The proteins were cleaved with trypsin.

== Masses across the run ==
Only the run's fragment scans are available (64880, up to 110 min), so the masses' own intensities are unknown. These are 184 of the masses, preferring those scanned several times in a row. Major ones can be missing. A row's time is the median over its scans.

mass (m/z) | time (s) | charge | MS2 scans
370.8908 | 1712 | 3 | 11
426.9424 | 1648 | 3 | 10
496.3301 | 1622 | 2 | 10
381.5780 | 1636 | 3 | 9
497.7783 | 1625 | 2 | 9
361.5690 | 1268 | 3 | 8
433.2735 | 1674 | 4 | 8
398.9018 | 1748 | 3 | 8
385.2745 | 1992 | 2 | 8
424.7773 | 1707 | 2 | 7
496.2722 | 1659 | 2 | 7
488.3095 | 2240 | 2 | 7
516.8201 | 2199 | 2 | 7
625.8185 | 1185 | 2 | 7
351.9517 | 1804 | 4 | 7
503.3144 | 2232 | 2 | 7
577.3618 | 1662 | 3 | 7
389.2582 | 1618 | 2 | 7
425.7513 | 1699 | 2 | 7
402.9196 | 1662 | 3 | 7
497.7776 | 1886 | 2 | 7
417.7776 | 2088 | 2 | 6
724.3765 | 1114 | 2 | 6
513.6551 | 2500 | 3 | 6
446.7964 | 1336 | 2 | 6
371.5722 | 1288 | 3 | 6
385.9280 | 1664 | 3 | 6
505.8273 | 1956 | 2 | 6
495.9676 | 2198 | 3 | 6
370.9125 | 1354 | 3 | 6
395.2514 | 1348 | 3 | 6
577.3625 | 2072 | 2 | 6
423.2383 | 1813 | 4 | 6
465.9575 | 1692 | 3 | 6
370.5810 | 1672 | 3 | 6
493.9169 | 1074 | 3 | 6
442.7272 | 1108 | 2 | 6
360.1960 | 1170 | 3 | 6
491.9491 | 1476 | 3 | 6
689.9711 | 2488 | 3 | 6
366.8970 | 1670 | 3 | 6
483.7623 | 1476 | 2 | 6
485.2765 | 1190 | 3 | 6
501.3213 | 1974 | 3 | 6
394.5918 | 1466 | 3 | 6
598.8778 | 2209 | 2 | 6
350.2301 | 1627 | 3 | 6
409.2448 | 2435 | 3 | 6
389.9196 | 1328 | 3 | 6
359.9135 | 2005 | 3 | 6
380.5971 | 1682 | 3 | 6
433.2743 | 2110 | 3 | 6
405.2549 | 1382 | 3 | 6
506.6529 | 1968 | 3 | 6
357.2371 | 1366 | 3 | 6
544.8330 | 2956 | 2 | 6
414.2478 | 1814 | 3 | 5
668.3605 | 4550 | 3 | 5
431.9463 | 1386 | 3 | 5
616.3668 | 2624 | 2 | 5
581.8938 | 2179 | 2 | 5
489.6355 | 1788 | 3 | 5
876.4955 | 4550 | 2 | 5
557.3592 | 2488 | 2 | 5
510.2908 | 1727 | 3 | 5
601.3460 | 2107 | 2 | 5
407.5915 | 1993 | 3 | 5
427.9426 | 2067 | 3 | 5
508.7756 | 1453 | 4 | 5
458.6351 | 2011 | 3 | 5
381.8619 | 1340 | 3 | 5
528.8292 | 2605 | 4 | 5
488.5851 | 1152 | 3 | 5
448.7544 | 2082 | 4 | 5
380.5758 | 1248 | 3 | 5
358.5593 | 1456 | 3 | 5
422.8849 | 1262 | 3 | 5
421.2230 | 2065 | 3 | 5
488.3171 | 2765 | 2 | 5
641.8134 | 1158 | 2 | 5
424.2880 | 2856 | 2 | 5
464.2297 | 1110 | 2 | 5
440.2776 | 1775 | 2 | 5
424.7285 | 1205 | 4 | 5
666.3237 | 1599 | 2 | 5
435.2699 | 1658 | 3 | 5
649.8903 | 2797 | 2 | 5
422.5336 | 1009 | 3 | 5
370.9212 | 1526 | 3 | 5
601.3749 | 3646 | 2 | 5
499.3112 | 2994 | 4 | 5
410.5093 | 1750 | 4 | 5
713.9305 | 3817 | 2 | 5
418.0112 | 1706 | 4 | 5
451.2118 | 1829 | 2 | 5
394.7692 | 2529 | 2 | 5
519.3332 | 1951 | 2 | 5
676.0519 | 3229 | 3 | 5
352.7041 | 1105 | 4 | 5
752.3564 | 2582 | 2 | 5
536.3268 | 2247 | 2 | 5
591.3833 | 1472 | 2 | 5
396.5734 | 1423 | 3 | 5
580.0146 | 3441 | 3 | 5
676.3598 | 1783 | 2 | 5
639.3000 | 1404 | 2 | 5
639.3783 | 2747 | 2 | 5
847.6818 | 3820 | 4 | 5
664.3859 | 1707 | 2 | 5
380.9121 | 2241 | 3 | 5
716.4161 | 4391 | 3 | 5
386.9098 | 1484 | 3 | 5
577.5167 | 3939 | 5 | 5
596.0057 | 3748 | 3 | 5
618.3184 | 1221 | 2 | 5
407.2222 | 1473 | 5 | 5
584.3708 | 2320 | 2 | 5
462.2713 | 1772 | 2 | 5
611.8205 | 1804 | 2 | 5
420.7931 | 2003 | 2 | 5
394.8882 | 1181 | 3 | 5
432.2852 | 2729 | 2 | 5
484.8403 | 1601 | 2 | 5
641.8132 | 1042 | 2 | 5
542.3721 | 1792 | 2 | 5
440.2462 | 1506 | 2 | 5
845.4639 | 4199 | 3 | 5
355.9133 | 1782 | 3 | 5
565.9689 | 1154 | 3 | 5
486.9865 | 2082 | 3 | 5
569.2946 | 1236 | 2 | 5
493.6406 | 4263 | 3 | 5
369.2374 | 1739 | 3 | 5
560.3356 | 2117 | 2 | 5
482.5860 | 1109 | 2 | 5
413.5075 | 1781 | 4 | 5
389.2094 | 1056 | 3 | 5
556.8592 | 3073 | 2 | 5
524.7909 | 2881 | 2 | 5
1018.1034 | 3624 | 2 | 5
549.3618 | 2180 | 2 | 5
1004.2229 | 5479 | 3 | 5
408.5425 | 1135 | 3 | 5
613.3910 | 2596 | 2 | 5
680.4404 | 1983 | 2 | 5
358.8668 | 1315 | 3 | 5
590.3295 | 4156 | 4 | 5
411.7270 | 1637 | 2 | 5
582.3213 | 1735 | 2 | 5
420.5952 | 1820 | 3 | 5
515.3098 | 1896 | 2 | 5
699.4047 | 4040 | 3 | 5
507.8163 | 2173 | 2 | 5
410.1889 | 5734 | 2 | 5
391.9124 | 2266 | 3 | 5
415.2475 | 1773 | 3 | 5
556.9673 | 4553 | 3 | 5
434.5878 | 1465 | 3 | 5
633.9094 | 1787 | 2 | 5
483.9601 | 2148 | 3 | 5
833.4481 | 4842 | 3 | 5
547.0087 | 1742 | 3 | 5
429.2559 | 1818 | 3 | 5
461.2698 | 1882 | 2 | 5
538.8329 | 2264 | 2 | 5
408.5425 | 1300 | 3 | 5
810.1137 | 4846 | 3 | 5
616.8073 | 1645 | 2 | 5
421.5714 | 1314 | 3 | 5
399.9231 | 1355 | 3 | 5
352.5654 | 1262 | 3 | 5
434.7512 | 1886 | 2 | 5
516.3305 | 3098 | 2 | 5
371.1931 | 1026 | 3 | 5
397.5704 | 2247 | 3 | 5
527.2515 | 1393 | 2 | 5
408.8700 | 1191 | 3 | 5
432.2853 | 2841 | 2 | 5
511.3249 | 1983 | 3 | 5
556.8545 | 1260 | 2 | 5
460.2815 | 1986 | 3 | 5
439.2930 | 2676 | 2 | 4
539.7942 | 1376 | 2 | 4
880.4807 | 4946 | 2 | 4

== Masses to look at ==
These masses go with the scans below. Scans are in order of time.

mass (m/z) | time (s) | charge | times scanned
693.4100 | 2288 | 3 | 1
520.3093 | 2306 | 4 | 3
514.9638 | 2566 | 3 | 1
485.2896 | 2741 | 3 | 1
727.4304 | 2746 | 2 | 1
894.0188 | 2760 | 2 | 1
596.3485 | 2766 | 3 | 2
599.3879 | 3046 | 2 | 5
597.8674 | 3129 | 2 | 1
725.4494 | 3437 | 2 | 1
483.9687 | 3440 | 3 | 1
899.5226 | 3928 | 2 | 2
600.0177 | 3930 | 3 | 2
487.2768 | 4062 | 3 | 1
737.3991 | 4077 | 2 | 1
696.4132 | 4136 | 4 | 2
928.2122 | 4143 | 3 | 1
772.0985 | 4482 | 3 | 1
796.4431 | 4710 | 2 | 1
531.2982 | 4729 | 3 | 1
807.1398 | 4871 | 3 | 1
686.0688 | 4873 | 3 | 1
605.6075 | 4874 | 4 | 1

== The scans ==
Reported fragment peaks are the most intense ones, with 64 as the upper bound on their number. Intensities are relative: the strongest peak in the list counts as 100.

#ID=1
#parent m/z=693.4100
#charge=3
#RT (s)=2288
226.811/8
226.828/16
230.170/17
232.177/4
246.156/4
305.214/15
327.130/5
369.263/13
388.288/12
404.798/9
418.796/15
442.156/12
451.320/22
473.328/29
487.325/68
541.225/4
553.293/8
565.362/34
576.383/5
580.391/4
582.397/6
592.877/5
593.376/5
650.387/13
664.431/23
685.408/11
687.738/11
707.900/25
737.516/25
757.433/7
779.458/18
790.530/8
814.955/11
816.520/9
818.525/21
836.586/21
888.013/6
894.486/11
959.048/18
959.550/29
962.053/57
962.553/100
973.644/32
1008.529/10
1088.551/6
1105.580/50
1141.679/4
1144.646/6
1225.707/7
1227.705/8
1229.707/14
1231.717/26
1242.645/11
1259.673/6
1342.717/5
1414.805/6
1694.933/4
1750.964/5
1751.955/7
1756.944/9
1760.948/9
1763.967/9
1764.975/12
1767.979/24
Peptide: (tmtpro)-K(tmtpro)VHPNDDVNK(tmtpro)
Est. probability: 0.99
Lower-ranked matches: n/a
Fragment assignments: 305.21 -> tag ion, 327.13 -> internal-PND, 369.26 -> b1++, 418.80 -> b2++, 442.16 -> internal-PNDD, 451.32 -> y1, 487.33 -> b3++, 541.23 -> internal-PNDDV, 553.29 -> y7++, 565.36 -> y2, 592.88 -> b5++, 593.38 -> b5++ M+1, 650.39 -> b6++, 664.43 -> y3, 687.74 -> prec-NH3+++, 707.90 -> b7++, 737.52 -> b1, 757.43 -> b8++, 779.46 -> y4, 836.59 -> b2, 894.49 -> y5, 973.64 -> b3, 1008.53 -> y6, 1088.55 -> y7-NH3, 1105.58 -> y7, 1242.65 -> y8, 1414.81 -> b7

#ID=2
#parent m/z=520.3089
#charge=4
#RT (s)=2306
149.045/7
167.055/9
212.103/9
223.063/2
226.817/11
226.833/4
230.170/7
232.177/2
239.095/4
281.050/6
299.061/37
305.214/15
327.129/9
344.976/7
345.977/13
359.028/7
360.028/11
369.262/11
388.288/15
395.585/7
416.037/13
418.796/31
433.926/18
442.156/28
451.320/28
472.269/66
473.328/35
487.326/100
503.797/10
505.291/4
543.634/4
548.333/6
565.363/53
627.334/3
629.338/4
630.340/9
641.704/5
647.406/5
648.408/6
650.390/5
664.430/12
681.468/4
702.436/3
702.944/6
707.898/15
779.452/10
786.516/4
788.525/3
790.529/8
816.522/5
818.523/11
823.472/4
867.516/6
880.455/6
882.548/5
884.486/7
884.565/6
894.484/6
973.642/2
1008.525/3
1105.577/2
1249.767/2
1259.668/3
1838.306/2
Same neutral mass as scan 1, in a different charge state and at about the same time. Shared peaks include scan 1's b7++, y1, y2, y3, y4, y5, y6 and y7.
Peptide: (tmtpro)-K(tmtpro)VHPNDDVNK(tmtpro)
Est. probability: 0.99
Lower-ranked matches: n/a
Fragment assignments: 212.10 -> internal-PN, 305.21 -> tag ion, 327.13 -> internal-PND, 369.26 -> b1++, 395.59 -> b5+++, 418.80 -> b2++, 433.93 -> b6+++, 442.16 -> internal-PNDD, 451.32 -> y1, 472.27 -> b7+++, 487.33 -> b3++, 505.29 -> b8+++, 548.33 -> y2-NH3, 565.36 -> y2, 647.41 -> y3-NH3, 650.39 -> b6++, 664.43 -> y3, 707.90 -> b7++, 779.45 -> y4, 894.48 -> y5, 973.64 -> b3, 1008.53 -> y6, 1105.58 -> y7

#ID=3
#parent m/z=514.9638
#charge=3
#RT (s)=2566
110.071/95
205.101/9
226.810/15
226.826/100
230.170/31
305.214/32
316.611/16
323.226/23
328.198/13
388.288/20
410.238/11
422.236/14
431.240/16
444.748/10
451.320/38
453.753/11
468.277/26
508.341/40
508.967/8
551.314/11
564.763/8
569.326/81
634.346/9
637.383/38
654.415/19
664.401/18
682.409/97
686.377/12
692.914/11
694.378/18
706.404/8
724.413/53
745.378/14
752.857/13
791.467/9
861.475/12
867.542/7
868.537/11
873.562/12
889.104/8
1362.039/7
Peptide: (tmtpro)-YTLHSQ(deam)GK(tmtpro)
Est. probability: 0.99
Lower-ranked matches: n/a
Fragment assignments: 110.07 -> immonium H, 305.21 -> tag ion, 410.24 -> b4++, 422.24 -> y5-H2O++, 431.24 -> y5++, 444.75 -> b5-H2O++, 451.32 -> y1, 453.75 -> b5++, 468.28 -> b1, 508.34 -> y2, 551.31 -> b2-H2O, 569.33 -> b2, 637.38 -> y3, 654.42 -> a3, 664.40 -> b3-H2O, 682.41 -> b3, 706.40 -> y4-H2O, 724.41 -> y4, 861.48 -> y5

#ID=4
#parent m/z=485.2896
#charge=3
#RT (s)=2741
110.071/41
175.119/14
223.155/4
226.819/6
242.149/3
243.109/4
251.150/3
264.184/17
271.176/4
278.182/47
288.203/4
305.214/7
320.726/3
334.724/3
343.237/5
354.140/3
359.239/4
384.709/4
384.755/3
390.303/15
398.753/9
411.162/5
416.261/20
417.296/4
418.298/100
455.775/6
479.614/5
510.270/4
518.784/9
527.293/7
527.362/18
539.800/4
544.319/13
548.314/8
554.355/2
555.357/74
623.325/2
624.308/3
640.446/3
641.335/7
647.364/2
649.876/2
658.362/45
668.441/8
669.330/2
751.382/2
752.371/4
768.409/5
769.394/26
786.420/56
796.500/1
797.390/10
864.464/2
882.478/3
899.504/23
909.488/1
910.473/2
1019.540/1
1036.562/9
Peptide: (tmtpro)-LHIQNQGALR
Est. probability: 0.99
Lower-ranked matches: n/a
Fragment assignments: 110.07 -> immonium H, 175.12 -> y1, 223.16 -> internal-HI-CO, 242.15 -> internal-IQ, 243.11 -> internal-QN, 251.15 -> internal-HI, 271.18 -> y2-NH3, 278.18 -> b2++, 288.20 -> y2, 305.21 -> tag ion, 334.72 -> b3++, 359.24 -> y3, 390.30 -> a1, 398.75 -> b4++, 416.26 -> y4, 418.30 -> b1, 455.78 -> b5++, 479.61 -> prec-NH3+++, 510.27 -> y9-NH3++, 518.78 -> y9++, 527.29 -> y5-NH3, 527.36 -> a2, 539.80 -> b7-NH3++, 544.32 -> y5, 548.31 -> b7++, 555.36 -> b2, 640.45 -> a3, 641.34 -> y6-NH3, 658.36 -> y6, 668.44 -> b3, 769.39 -> y7-NH3, 786.42 -> y7, 796.50 -> b4, 882.48 -> y8-NH3, 899.50 -> y8, 1019.54 -> y9-NH3, 1036.56 -> y9

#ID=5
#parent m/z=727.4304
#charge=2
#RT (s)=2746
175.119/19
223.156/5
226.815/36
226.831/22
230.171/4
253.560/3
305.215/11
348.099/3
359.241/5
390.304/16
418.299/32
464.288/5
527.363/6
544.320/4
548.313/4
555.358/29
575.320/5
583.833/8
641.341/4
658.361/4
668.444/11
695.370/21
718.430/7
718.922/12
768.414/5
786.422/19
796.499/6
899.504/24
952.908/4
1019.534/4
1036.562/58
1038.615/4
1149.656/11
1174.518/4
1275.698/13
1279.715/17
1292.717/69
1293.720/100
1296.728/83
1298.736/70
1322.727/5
The same neutral mass as scan 4, at another charge and at about the same time. The peaks in common include that scan's b7++, y1, y3, y5, y6, y7, y8 and y9.
Peptide: (tmtpro)-LHIQNQGALR
Est. probability: 0.99
Lower-ranked matches: n/a
Fragment assignments: 175.12 -> y1, 305.22 -> tag ion, 359.24 -> y3, 390.30 -> a1, 418.30 -> b1, 527.36 -> a2, 544.32 -> y5, 548.31 -> b7++, 555.36 -> b2, 575.32 -> b8-NH3++, 583.83 -> b8++, 641.34 -> y6-NH3, 658.36 -> y6, 668.44 -> b3, 718.43 -> prec-H2O++, 718.92 -> prec-NH3++, 786.42 -> y7, 796.50 -> b4, 899.50 -> y8, 1019.53 -> y9-NH3, 1036.56 -> y9

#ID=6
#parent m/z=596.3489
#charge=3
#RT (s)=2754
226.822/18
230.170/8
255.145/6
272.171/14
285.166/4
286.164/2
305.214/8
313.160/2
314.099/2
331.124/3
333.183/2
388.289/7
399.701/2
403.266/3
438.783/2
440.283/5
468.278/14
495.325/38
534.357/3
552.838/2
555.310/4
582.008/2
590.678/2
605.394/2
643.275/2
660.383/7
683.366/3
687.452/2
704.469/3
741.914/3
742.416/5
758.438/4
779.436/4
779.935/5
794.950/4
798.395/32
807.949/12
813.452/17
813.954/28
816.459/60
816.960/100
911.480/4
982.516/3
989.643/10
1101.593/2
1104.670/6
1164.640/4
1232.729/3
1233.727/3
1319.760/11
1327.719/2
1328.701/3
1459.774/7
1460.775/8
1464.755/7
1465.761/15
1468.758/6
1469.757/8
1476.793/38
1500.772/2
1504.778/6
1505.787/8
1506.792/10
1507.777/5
Peptide: (tmtpro)-YSQDLATK(tmtpro)PR
Est. probability: 0.99
Lower-ranked matches: n/a
Fragment assignments: 255.15 -> y2-NH3, 272.17 -> y2, 305.21 -> tag ion, 331.12 -> internal-SQD, 403.27 -> y4++, 438.78 -> y5++, 440.28 -> a1, 468.28 -> b1, 495.33 -> y6++, 552.84 -> y7++, 555.31 -> b2, 590.68 -> prec-NH3+++, 605.39 -> internal-ATK(tmtpro), 660.38 -> y9++, 683.37 -> b3, 687.45 -> y3-NH3, 704.47 -> y3, 758.44 -> b8++, 798.40 -> b4, 911.48 -> b5, 982.52 -> b6, 989.64 -> y6, 1104.67 -> y7, 1232.73 -> y8, 1233.73 -> y8 M+1, 1319.76 -> y9

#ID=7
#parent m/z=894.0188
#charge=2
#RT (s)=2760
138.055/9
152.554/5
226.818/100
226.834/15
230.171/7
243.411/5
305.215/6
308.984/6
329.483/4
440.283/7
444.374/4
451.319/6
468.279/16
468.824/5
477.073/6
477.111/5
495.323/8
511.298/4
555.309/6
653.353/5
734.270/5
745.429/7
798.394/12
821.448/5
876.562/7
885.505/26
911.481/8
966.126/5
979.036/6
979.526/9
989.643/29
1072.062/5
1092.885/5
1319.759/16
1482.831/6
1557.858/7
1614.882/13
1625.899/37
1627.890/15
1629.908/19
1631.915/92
The same neutral mass as scan 6, in a different charge state and at about the same time. Recurring here: scan 6's b1, b2, b4, b5, y6, y6++ and y9.
Peptide: (tmtpro)-YSQDLATK(tmtpro)PR
Est. probability: 0.90
Lower-ranked matches: n/a
Fragment assignments: 305.22 -> tag ion, 440.28 -> a1, 468.28 -> b1, 495.32 -> y6++, 555.31 -> b2, 798.39 -> b4, 876.56 -> y5, 885.51 -> prec-NH3++, 911.48 -> b5, 989.64 -> y6, 1319.76 -> y9

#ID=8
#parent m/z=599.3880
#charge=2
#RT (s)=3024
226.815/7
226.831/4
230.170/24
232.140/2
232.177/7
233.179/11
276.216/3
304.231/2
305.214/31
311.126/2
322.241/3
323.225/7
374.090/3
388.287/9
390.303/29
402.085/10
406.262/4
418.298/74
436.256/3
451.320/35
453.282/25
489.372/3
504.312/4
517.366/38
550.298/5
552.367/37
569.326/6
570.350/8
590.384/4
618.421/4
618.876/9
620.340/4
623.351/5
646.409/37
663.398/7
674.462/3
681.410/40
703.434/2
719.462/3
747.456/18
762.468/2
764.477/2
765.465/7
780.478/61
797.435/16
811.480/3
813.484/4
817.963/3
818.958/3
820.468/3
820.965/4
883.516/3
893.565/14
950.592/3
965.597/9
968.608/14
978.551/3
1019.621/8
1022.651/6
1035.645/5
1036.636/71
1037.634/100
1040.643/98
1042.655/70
Peptide: unassigned

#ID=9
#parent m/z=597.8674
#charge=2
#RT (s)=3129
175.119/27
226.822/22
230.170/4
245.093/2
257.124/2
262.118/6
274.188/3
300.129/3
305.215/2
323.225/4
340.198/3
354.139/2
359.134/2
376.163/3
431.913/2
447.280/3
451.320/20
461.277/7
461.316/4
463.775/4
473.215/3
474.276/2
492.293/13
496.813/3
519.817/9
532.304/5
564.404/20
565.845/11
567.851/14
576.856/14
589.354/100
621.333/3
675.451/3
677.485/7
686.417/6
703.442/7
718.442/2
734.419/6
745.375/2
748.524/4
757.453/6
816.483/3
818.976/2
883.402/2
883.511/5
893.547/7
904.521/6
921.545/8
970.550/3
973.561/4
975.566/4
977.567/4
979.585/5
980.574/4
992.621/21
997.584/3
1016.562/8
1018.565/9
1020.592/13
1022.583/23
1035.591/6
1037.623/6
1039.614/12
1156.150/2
Peptide: (tmtpro)-RLEAFVR
Est. probability: 0.95
Lower-ranked matches: n/a
Fragment assignments: 175.12 -> y1, 274.19 -> y2, 305.22 -> tag ion, 461.28 -> b5++, 461.32 -> b1, 492.29 -> y4, 589.35 -> prec-NH3++, 621.33 -> y5, 675.45 -> a3, 686.42 -> b3-NH3, 703.44 -> b3, 734.42 -> y6, 757.45 -> b4-NH3, 893.55 -> a5, 904.52 -> b5-NH3, 921.55 -> b5

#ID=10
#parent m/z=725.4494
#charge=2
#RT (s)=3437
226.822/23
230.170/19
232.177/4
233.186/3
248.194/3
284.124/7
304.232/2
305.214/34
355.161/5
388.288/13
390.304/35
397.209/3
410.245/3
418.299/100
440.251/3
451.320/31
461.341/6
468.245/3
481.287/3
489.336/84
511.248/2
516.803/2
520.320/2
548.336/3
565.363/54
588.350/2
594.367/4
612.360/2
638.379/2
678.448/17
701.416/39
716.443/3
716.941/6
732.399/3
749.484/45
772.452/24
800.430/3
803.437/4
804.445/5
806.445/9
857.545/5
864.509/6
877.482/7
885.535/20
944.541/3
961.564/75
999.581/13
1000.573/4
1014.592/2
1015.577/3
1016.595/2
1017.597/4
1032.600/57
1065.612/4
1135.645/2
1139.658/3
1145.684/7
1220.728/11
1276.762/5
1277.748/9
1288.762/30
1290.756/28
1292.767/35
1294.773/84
Peptide: (tmtpro)-IAPDAINK(tmtpro)
Est. probability: 0.99
Lower-ranked matches: n/a
Fragment assignments: 284.12 -> internal-APD, 305.21 -> tag ion, 355.16 -> internal-APDA, 390.30 -> a1, 397.21 -> internal-PDAI, 418.30 -> b1, 451.32 -> y1, 461.34 -> a2, 481.29 -> y6++, 489.34 -> b2, 511.25 -> internal-PDAIN, 516.80 -> y7++, 548.34 -> y2-NH3, 565.36 -> y2, 678.45 -> y3, 701.42 -> b4, 716.44 -> prec-H2O++, 716.94 -> prec-NH3++, 749.48 -> y4, 772.45 -> b5, 857.55 -> a6, 864.51 -> y5, 885.54 -> b6, 944.54 -> y6-NH3, 961.56 -> y6, 999.58 -> b7, 1014.59 -> y7-H2O, 1015.58 -> y7-NH3, 1032.60 -> y7

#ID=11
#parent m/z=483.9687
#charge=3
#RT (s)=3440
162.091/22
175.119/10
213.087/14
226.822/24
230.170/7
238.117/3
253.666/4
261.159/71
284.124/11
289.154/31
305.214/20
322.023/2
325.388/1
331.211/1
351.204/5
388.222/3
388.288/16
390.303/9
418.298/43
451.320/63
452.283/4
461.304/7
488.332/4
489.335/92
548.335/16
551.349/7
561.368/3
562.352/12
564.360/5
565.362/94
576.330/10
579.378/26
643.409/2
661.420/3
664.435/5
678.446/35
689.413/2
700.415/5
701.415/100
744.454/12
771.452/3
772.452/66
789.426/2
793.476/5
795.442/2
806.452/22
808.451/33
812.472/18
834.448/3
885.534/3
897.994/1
The same neutral mass as scan 10, at another charge and at about the same time. Recurring here: that scan's b1, b2, b4, b5, b6, y1, y2 and y3.
Peptide: (tmtpro)-IAPDAINK(tmtpro)
Est. probability: 0.99
Lower-ranked matches: n/a
Fragment assignments: 213.09 -> internal-PD, 284.12 -> internal-APD, 305.21 -> tag ion, 331.21 -> y3-NH3++, 390.30 -> a1, 418.30 -> b1, 451.32 -> y1, 489.34 -> b2, 548.34 -> y2-NH3, 565.36 -> y2, 661.42 -> y3-NH3, 678.45 -> y3, 701.42 -> b4, 744.45 -> a5, 772.45 -> b5, 885.53 -> b6

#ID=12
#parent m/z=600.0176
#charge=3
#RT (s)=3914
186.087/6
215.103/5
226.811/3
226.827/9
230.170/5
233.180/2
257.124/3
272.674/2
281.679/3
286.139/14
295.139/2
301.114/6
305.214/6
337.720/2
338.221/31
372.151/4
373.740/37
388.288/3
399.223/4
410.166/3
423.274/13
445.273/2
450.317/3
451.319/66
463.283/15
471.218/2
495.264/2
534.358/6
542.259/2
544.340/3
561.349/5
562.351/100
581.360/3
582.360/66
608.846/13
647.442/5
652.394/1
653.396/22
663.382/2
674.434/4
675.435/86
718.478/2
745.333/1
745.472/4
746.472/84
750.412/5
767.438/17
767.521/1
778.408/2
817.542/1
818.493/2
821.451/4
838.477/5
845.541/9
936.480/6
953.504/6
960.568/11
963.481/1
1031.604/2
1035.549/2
Peptide: (tmtpro)-GTVIAVDANAMK(tmtpro)
Est. probability: 0.99
Lower-ranked matches: n/a
Fragment assignments: 186.09 -> internal-AN, 215.10 -> internal-VD, 257.12 -> internal-ANA, 286.14 -> internal-AVD, 301.11 -> internal-DAN, 305.21 -> tag ion, 372.15 -> internal-DANA, 399.22 -> internal-IAVD, 445.27 -> b2-H2O, 451.32 -> y1, 463.28 -> b2, 534.36 -> a3, 544.34 -> b3-H2O, 562.35 -> b3, 582.36 -> y2, 647.44 -> a4, 653.40 -> y3, 675.44 -> b4, 718.48 -> a5, 746.47 -> b5, 750.41 -> y4-NH3, 767.44 -> y4, 817.54 -> a6, 821.45 -> y5-NH3, 838.48 -> y5, 845.54 -> b6, 936.48 -> y6-NH3, 953.50 -> y6, 960.57 -> b7, 1031.60 -> b8, 1035.55 -> y7-NH3

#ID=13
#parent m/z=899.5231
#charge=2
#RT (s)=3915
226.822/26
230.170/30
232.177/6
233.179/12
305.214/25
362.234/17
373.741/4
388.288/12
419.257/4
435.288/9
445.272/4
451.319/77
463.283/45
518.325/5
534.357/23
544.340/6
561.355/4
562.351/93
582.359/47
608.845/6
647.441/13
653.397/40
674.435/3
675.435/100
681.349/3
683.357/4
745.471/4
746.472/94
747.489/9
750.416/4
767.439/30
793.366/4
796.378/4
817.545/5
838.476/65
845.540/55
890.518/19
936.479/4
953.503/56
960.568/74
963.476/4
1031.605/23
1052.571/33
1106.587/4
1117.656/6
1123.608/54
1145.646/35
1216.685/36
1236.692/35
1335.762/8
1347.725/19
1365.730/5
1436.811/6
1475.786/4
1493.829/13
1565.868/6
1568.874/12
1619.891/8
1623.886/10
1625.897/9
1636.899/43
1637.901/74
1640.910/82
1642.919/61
Same neutral mass as scan 12, in a different charge state and at about the same time. Shared peaks include scan 12's b7, b8, y1, y2, y3, y4, y5 and y6.
Peptide: (tmtpro)-GTVIAVDANAMK(tmtpro)
Est. probability: 0.99
Lower-ranked matches: n/a
Fragment assignments: 305.21 -> tag ion, 362.23 -> b1, 435.29 -> a2, 445.27 -> b2-H2O, 451.32 -> y1, 463.28 -> b2, 534.36 -> a3, 544.34 -> b3-H2O, 562.35 -> b3, 582.36 -> y2, 647.44 -> a4, 653.40 -> y3, 675.44 -> b4, 746.47 -> b5, 750.42 -> y4-NH3, 767.44 -> y4, 817.55 -> a6, 838.48 -> y5, 845.54 -> b6, 890.52 -> prec-H2O++, 936.48 -> y6-NH3, 953.50 -> y6, 960.57 -> b7, 1031.61 -> b8, 1052.57 -> y7, 1106.59 -> y8-NH3, 1117.66 -> a9, 1123.61 -> y8, 1145.65 -> b9, 1216.69 -> b10, 1236.69 -> y9, 1335.76 -> y10, 1347.73 -> b11, 1436.81 -> y11

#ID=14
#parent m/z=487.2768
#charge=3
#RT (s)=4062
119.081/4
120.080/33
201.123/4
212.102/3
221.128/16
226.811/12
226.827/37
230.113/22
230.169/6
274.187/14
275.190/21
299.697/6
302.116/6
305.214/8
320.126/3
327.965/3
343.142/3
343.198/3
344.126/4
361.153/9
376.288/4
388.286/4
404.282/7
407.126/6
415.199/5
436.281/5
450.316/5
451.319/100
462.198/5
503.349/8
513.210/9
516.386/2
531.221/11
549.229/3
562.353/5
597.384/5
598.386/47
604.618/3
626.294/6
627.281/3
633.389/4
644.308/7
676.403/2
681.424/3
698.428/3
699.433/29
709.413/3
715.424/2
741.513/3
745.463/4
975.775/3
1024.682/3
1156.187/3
Peptide: TQMTSIVTFK(tmtpro)
Est. probability: 0.99
Lower-ranked matches: n/a
Fragment assignments: 120.08 -> immonium F, 201.12 -> internal-SI, 212.10 -> b2-H2O, 230.11 -> b2, 299.70 -> y2++, 302.12 -> internal-MTS-H2O, 305.21 -> tag ion, 320.13 -> internal-MTS, 343.14 -> b3-H2O, 344.13 -> b3-NH3, 361.15 -> b3, 451.32 -> y1, 462.20 -> b4, 531.22 -> b5-H2O, 549.23 -> b5, 598.39 -> y2, 644.31 -> b6-H2O, 681.42 -> y3-H2O, 699.43 -> y3

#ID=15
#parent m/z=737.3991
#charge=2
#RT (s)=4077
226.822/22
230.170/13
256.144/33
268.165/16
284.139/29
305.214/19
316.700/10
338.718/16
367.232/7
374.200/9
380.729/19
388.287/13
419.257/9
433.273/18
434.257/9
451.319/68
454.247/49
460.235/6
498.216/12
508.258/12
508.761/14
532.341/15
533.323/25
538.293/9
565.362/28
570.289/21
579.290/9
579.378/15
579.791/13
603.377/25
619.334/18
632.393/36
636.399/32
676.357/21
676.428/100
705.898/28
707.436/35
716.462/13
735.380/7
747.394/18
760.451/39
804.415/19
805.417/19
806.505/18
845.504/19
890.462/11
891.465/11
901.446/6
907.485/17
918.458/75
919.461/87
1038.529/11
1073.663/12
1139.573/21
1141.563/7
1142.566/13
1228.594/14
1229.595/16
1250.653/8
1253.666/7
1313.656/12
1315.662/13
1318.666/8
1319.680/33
Peptide: unassigned
Several fragments fit a peptide of similar m/z: (tmtpro)-EVVQM(ox)MTPAVVAANK(tmtpro) [z=3] - 451.32 -> y1, 533.32 -> b2, 565.36 -> y2, 632.39 -> b3, 636.40 -> y3, 707.44 -> y4, 760.45 -> b4, 806.51 -> y5, 907.49 -> b5, 1038.53 -> b6, 1073.66 -> y8, 1139.57 -> b7

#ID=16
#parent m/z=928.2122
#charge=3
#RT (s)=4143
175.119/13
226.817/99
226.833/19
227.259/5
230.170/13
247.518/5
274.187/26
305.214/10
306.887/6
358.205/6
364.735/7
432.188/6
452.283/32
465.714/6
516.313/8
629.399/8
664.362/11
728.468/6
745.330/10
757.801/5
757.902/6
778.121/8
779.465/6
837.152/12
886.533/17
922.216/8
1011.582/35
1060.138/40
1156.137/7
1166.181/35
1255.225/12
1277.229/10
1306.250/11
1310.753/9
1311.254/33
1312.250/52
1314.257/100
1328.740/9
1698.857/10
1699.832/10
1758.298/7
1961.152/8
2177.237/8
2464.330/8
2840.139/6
Peptide: (tmtpro)-FPDK(tmtpro)ENK(tmtpro)PGEVILEVR
Est. probability: 0.99
Lower-ranked matches: n/a
Fragment assignments: 175.12 -> y1, 274.19 -> y2, 305.21 -> tag ion, 364.74 -> y6++, 452.28 -> b1, 516.31 -> y4, 629.40 -> y5, 664.36 -> b3, 728.47 -> y6, 779.47 -> y11++, 886.53 -> b7++, 922.22 -> prec-H2O+++, 1011.58 -> y9, 1060.14 -> y13++, 1166.18 -> y15++, 1255.23 -> b14++

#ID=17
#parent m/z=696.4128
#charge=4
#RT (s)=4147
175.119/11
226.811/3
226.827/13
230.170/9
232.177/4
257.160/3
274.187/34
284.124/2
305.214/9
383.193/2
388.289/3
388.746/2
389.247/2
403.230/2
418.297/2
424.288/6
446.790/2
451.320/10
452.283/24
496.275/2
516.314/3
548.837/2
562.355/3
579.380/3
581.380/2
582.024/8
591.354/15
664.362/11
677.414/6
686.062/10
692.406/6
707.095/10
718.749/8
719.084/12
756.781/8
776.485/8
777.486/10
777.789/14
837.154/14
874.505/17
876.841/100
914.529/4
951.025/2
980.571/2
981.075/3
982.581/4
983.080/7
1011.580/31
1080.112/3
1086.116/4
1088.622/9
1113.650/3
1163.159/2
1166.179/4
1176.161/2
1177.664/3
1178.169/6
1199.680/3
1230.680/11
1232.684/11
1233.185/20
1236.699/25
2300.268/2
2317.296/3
Same neutral mass as scan 16, in a different charge state and at about the same time. Recurring here: that scan's b1, b3, y1, y2, y4, y9 and y15++.
Peptide: (tmtpro)-FPDK(tmtpro)ENK(tmtpro)PGEVILEVR
Est. probability: 0.99
Lower-ranked matches: n/a
Fragment assignments: 175.12 -> y1, 257.16 -> y2-NH3, 274.19 -> y2, 284.12 -> internal-PGE, 305.21 -> tag ion, 383.19 -> internal-PGEV, 403.23 -> y3, 424.29 -> a1, 452.28 -> b1, 496.28 -> internal-PGEVI, 516.31 -> y4, 548.84 -> b4++, 591.35 -> b7+++, 664.36 -> b3, 707.10 -> y13+++, 718.75 -> b11+++, 719.08 -> b11+++ M+1, 777.79 -> y15+++, 837.15 -> b14+++, 914.53 -> y8, 1011.58 -> y9, 1166.18 -> y15++

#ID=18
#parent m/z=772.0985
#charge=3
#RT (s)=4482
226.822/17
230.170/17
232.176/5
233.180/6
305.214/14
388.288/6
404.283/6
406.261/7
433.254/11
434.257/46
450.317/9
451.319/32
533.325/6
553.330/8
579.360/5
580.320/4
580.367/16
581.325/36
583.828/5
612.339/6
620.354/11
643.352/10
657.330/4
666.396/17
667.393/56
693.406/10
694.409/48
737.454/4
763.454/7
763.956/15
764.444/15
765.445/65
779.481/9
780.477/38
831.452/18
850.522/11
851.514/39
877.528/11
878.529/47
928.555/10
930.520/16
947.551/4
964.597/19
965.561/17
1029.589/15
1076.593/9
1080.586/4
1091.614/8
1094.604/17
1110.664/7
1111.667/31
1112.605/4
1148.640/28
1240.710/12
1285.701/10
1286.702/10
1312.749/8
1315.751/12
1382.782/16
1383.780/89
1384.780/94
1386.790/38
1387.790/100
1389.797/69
Peptide: (tmtpro)-VESPGGVVHGYGLAASQLLR
Est. probability: 0.90
Lower-ranked matches: n/a
Fragment assignments: 305.21 -> tag ion, 404.28 -> b1, 533.33 -> b2, 583.83 -> b9++, 612.34 -> b10++, 620.35 -> b3, 643.35 -> y12++, 831.45 -> b6, 928.56 -> y9, 930.52 -> b7, 1029.59 -> b8, 1091.61 -> y10, 1148.64 -> y11, 1285.70 -> y12, 1286.70 -> y12 M+1, 1384.78 -> y13

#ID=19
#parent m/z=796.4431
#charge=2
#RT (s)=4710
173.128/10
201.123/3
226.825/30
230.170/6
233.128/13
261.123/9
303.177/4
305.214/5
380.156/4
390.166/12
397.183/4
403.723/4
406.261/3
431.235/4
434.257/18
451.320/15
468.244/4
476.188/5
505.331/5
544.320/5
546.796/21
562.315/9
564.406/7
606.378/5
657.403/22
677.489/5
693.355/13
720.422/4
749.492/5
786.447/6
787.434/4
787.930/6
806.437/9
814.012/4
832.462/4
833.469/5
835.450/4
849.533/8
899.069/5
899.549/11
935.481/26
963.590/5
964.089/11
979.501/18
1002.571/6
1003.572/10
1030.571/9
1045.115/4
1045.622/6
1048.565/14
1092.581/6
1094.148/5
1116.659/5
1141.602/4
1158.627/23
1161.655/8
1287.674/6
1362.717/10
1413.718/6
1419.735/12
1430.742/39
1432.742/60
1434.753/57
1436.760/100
Peptide: (tmtpro)-EQMLELLQQR
Est. probability: 0.99
Lower-ranked matches: n/a
Fragment assignments: 303.18 -> y2, 305.21 -> tag ion, 406.26 -> a1, 431.24 -> y3, 434.26 -> b1, 544.32 -> y4, 562.32 -> b2, 657.40 -> y5, 693.36 -> b3, 786.45 -> y6, 787.43 -> prec-H2O++, 787.93 -> prec-NH3++, 806.44 -> b4, 935.48 -> b5, 1030.57 -> y8, 1048.57 -> b6, 1141.60 -> y9-NH3, 1158.63 -> y9, 1161.66 -> b7

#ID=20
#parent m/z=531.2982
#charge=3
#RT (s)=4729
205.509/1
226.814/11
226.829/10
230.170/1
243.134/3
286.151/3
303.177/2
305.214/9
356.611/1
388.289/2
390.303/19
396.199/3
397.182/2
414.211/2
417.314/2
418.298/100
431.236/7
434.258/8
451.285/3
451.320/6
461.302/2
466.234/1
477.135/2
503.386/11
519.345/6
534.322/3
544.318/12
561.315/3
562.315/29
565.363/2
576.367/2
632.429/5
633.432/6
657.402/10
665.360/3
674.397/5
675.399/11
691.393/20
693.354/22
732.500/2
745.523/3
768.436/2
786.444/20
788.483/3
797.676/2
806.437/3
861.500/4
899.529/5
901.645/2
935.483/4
The same neutral mass as scan 19, at another charge and at about the same time. The peaks in common include scan 19's b3, b4, b5, y2, y3, y4, y5 and y6.
Peptide: (tmtpro)-EQMLELLQQR
Est. probability: 0.99
Lower-ranked matches: n/a
Fragment assignments: 286.15 -> y2-NH3, 303.18 -> y2, 305.21 -> tag ion, 414.21 -> y3-NH3, 431.24 -> y3, 434.26 -> b1, 534.32 -> a2, 544.32 -> y4, 562.32 -> b2, 657.40 -> y5, 665.36 -> a3, 693.35 -> b3, 768.44 -> y6-H2O, 786.44 -> y6, 806.44 -> b4, 899.53 -> y7, 935.48 -> b5

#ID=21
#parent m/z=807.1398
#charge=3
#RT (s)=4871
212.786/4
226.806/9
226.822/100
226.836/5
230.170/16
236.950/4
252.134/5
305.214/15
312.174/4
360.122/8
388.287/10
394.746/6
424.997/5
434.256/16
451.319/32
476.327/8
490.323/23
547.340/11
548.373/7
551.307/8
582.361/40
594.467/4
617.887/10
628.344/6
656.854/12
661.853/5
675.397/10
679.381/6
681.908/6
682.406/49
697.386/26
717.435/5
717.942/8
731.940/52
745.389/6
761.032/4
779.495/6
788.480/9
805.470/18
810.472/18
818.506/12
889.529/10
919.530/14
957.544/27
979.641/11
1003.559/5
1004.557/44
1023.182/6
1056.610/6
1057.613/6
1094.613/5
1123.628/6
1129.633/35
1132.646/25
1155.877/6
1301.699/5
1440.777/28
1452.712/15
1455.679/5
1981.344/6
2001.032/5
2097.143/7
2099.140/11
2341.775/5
Peptide: (tmtpro)-EIK(tmtpro)PSAEVFLDMK(tmtpro)
Est. probability: 0.99
Lower-ranked matches: n/a
Fragment assignments: 305.21 -> tag ion, 434.26 -> b1, 451.32 -> y1, 490.32 -> b3++, 547.34 -> b2, 582.36 -> y2, 617.89 -> b6++, 679.38 -> y3-H2O, 682.41 -> b7++, 697.39 -> y3, 731.94 -> b8++, 805.47 -> b9++, 810.47 -> y4, 919.53 -> b11++, 957.54 -> y5, 979.64 -> b3, 1056.61 -> y6, 1057.61 -> y6 M+1, 1440.78 -> y10

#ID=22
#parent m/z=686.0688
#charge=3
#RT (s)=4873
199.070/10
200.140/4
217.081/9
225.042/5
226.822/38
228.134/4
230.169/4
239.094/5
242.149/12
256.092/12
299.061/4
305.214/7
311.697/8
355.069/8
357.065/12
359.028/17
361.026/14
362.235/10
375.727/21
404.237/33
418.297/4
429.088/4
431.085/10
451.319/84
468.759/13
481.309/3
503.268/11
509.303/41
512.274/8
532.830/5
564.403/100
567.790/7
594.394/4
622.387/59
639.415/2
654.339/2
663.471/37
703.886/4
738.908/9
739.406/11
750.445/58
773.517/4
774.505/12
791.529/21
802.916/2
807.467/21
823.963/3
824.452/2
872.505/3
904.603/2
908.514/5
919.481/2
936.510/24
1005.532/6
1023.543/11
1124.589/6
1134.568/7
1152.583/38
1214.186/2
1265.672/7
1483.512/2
Peptide: (tmtpro)-GFLQGESEIQVLK(tmtpro)
Est. probability: 0.99
Lower-ranked matches: n/a
Fragment assignments: 199.07 -> internal-ES-H2O, 200.14 -> internal-QV-CO, 217.08 -> internal-ES, 228.13 -> internal-QV, 242.15 -> internal-LQ, 305.21 -> tag ion, 362.24 -> b1, 451.32 -> y1, 481.31 -> a2, 509.30 -> b2, 564.40 -> y2, 594.39 -> a3, 622.39 -> b3, 663.47 -> y3, 750.45 -> b4, 773.52 -> y4-H2O, 774.51 -> y4-NH3, 791.53 -> y4, 807.47 -> b5, 908.51 -> a6, 919.48 -> b6-NH3, 936.51 -> b6, 1005.53 -> b7-H2O, 1023.54 -> b7, 1124.59 -> a8, 1134.57 -> b8-H2O, 1152.58 -> b8, 1265.67 -> b9

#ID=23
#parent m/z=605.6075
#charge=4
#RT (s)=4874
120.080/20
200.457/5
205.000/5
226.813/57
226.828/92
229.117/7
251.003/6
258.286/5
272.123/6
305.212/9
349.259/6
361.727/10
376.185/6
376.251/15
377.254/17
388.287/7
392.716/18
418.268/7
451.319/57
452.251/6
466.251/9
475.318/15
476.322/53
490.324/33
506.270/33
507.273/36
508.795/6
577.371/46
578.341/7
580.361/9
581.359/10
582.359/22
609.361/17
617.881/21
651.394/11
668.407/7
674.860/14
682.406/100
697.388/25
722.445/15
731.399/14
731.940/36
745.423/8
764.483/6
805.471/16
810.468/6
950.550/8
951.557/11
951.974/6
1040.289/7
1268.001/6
Same neutral mass as scan 21, in a different charge state and at about the same time. Shared peaks include that scan's b6++, b7++, b8++, b9++, y1, y2, y3 and y4.
Peptide: (tmtpro)-EIK(tmtpro)PSAEVFLDMK(tmtpro)
Est. probability: 0.99
Lower-ranked matches: n/a
Fragment assignments: 120.08 -> immonium F, 305.21 -> tag ion, 376.19 -> internal-EVF, 451.32 -> y1, 490.32 -> b3++, 582.36 -> y2, 617.88 -> b6++, 682.41 -> b7++, 697.39 -> y3, 731.94 -> b8++, 805.47 -> b9++, 810.47 -> y4

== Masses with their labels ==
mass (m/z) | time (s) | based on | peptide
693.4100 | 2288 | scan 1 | (tmtpro)-K(tmtpro)VHPNDDVNK(tmtpro)
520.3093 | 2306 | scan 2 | (tmtpro)-K(tmtpro)VHPNDDVNK(tmtpro)
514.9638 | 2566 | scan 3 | (tmtpro)-YTLHSQ(deam)GK(tmtpro)
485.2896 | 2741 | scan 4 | (tmtpro)-LHIQNQGALR
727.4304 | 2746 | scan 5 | (tmtpro)-LHIQNQGALR
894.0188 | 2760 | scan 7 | (tmtpro)-YSQDLATK(tmtpro)PR
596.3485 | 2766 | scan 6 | (tmtpro)-YSQDLATK(tmtpro)PR
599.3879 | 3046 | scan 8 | unassigned
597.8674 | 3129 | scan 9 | (tmtpro)-RLEAFVR
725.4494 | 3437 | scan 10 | (tmtpro)-IAPDAINK(tmtpro)
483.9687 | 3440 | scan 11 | (tmtpro)-IAPDAINK(tmtpro)
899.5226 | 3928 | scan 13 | (tmtpro)-GTVIAVDANAMK(tmtpro)
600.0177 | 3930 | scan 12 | (tmtpro)-GTVIAVDANAMK(tmtpro)
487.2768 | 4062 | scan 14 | TQMTSIVTFK(tmtpro)
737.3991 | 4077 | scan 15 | unassigned
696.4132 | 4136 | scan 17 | (tmtpro)-FPDK(tmtpro)ENK(tmtpro)PGEVILEVR
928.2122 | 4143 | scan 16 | (tmtpro)-FPDK(tmtpro)ENK(tmtpro)PGEVILEVR
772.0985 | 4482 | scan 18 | (tmtpro)-VESPGGVVHGYGLAASQLLR
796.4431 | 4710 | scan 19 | (tmtpro)-EQMLELLQQR
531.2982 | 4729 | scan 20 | (tmtpro)-EQMLELLQQR
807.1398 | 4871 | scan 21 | (tmtpro)-EIK(tmtpro)PSAEVFLDMK(tmtpro)
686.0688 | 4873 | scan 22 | (tmtpro)-GFLQGESEIQVLK(tmtpro)
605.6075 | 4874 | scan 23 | (tmtpro)-EIK(tmtpro)PSAEVFLDMK(tmtpro)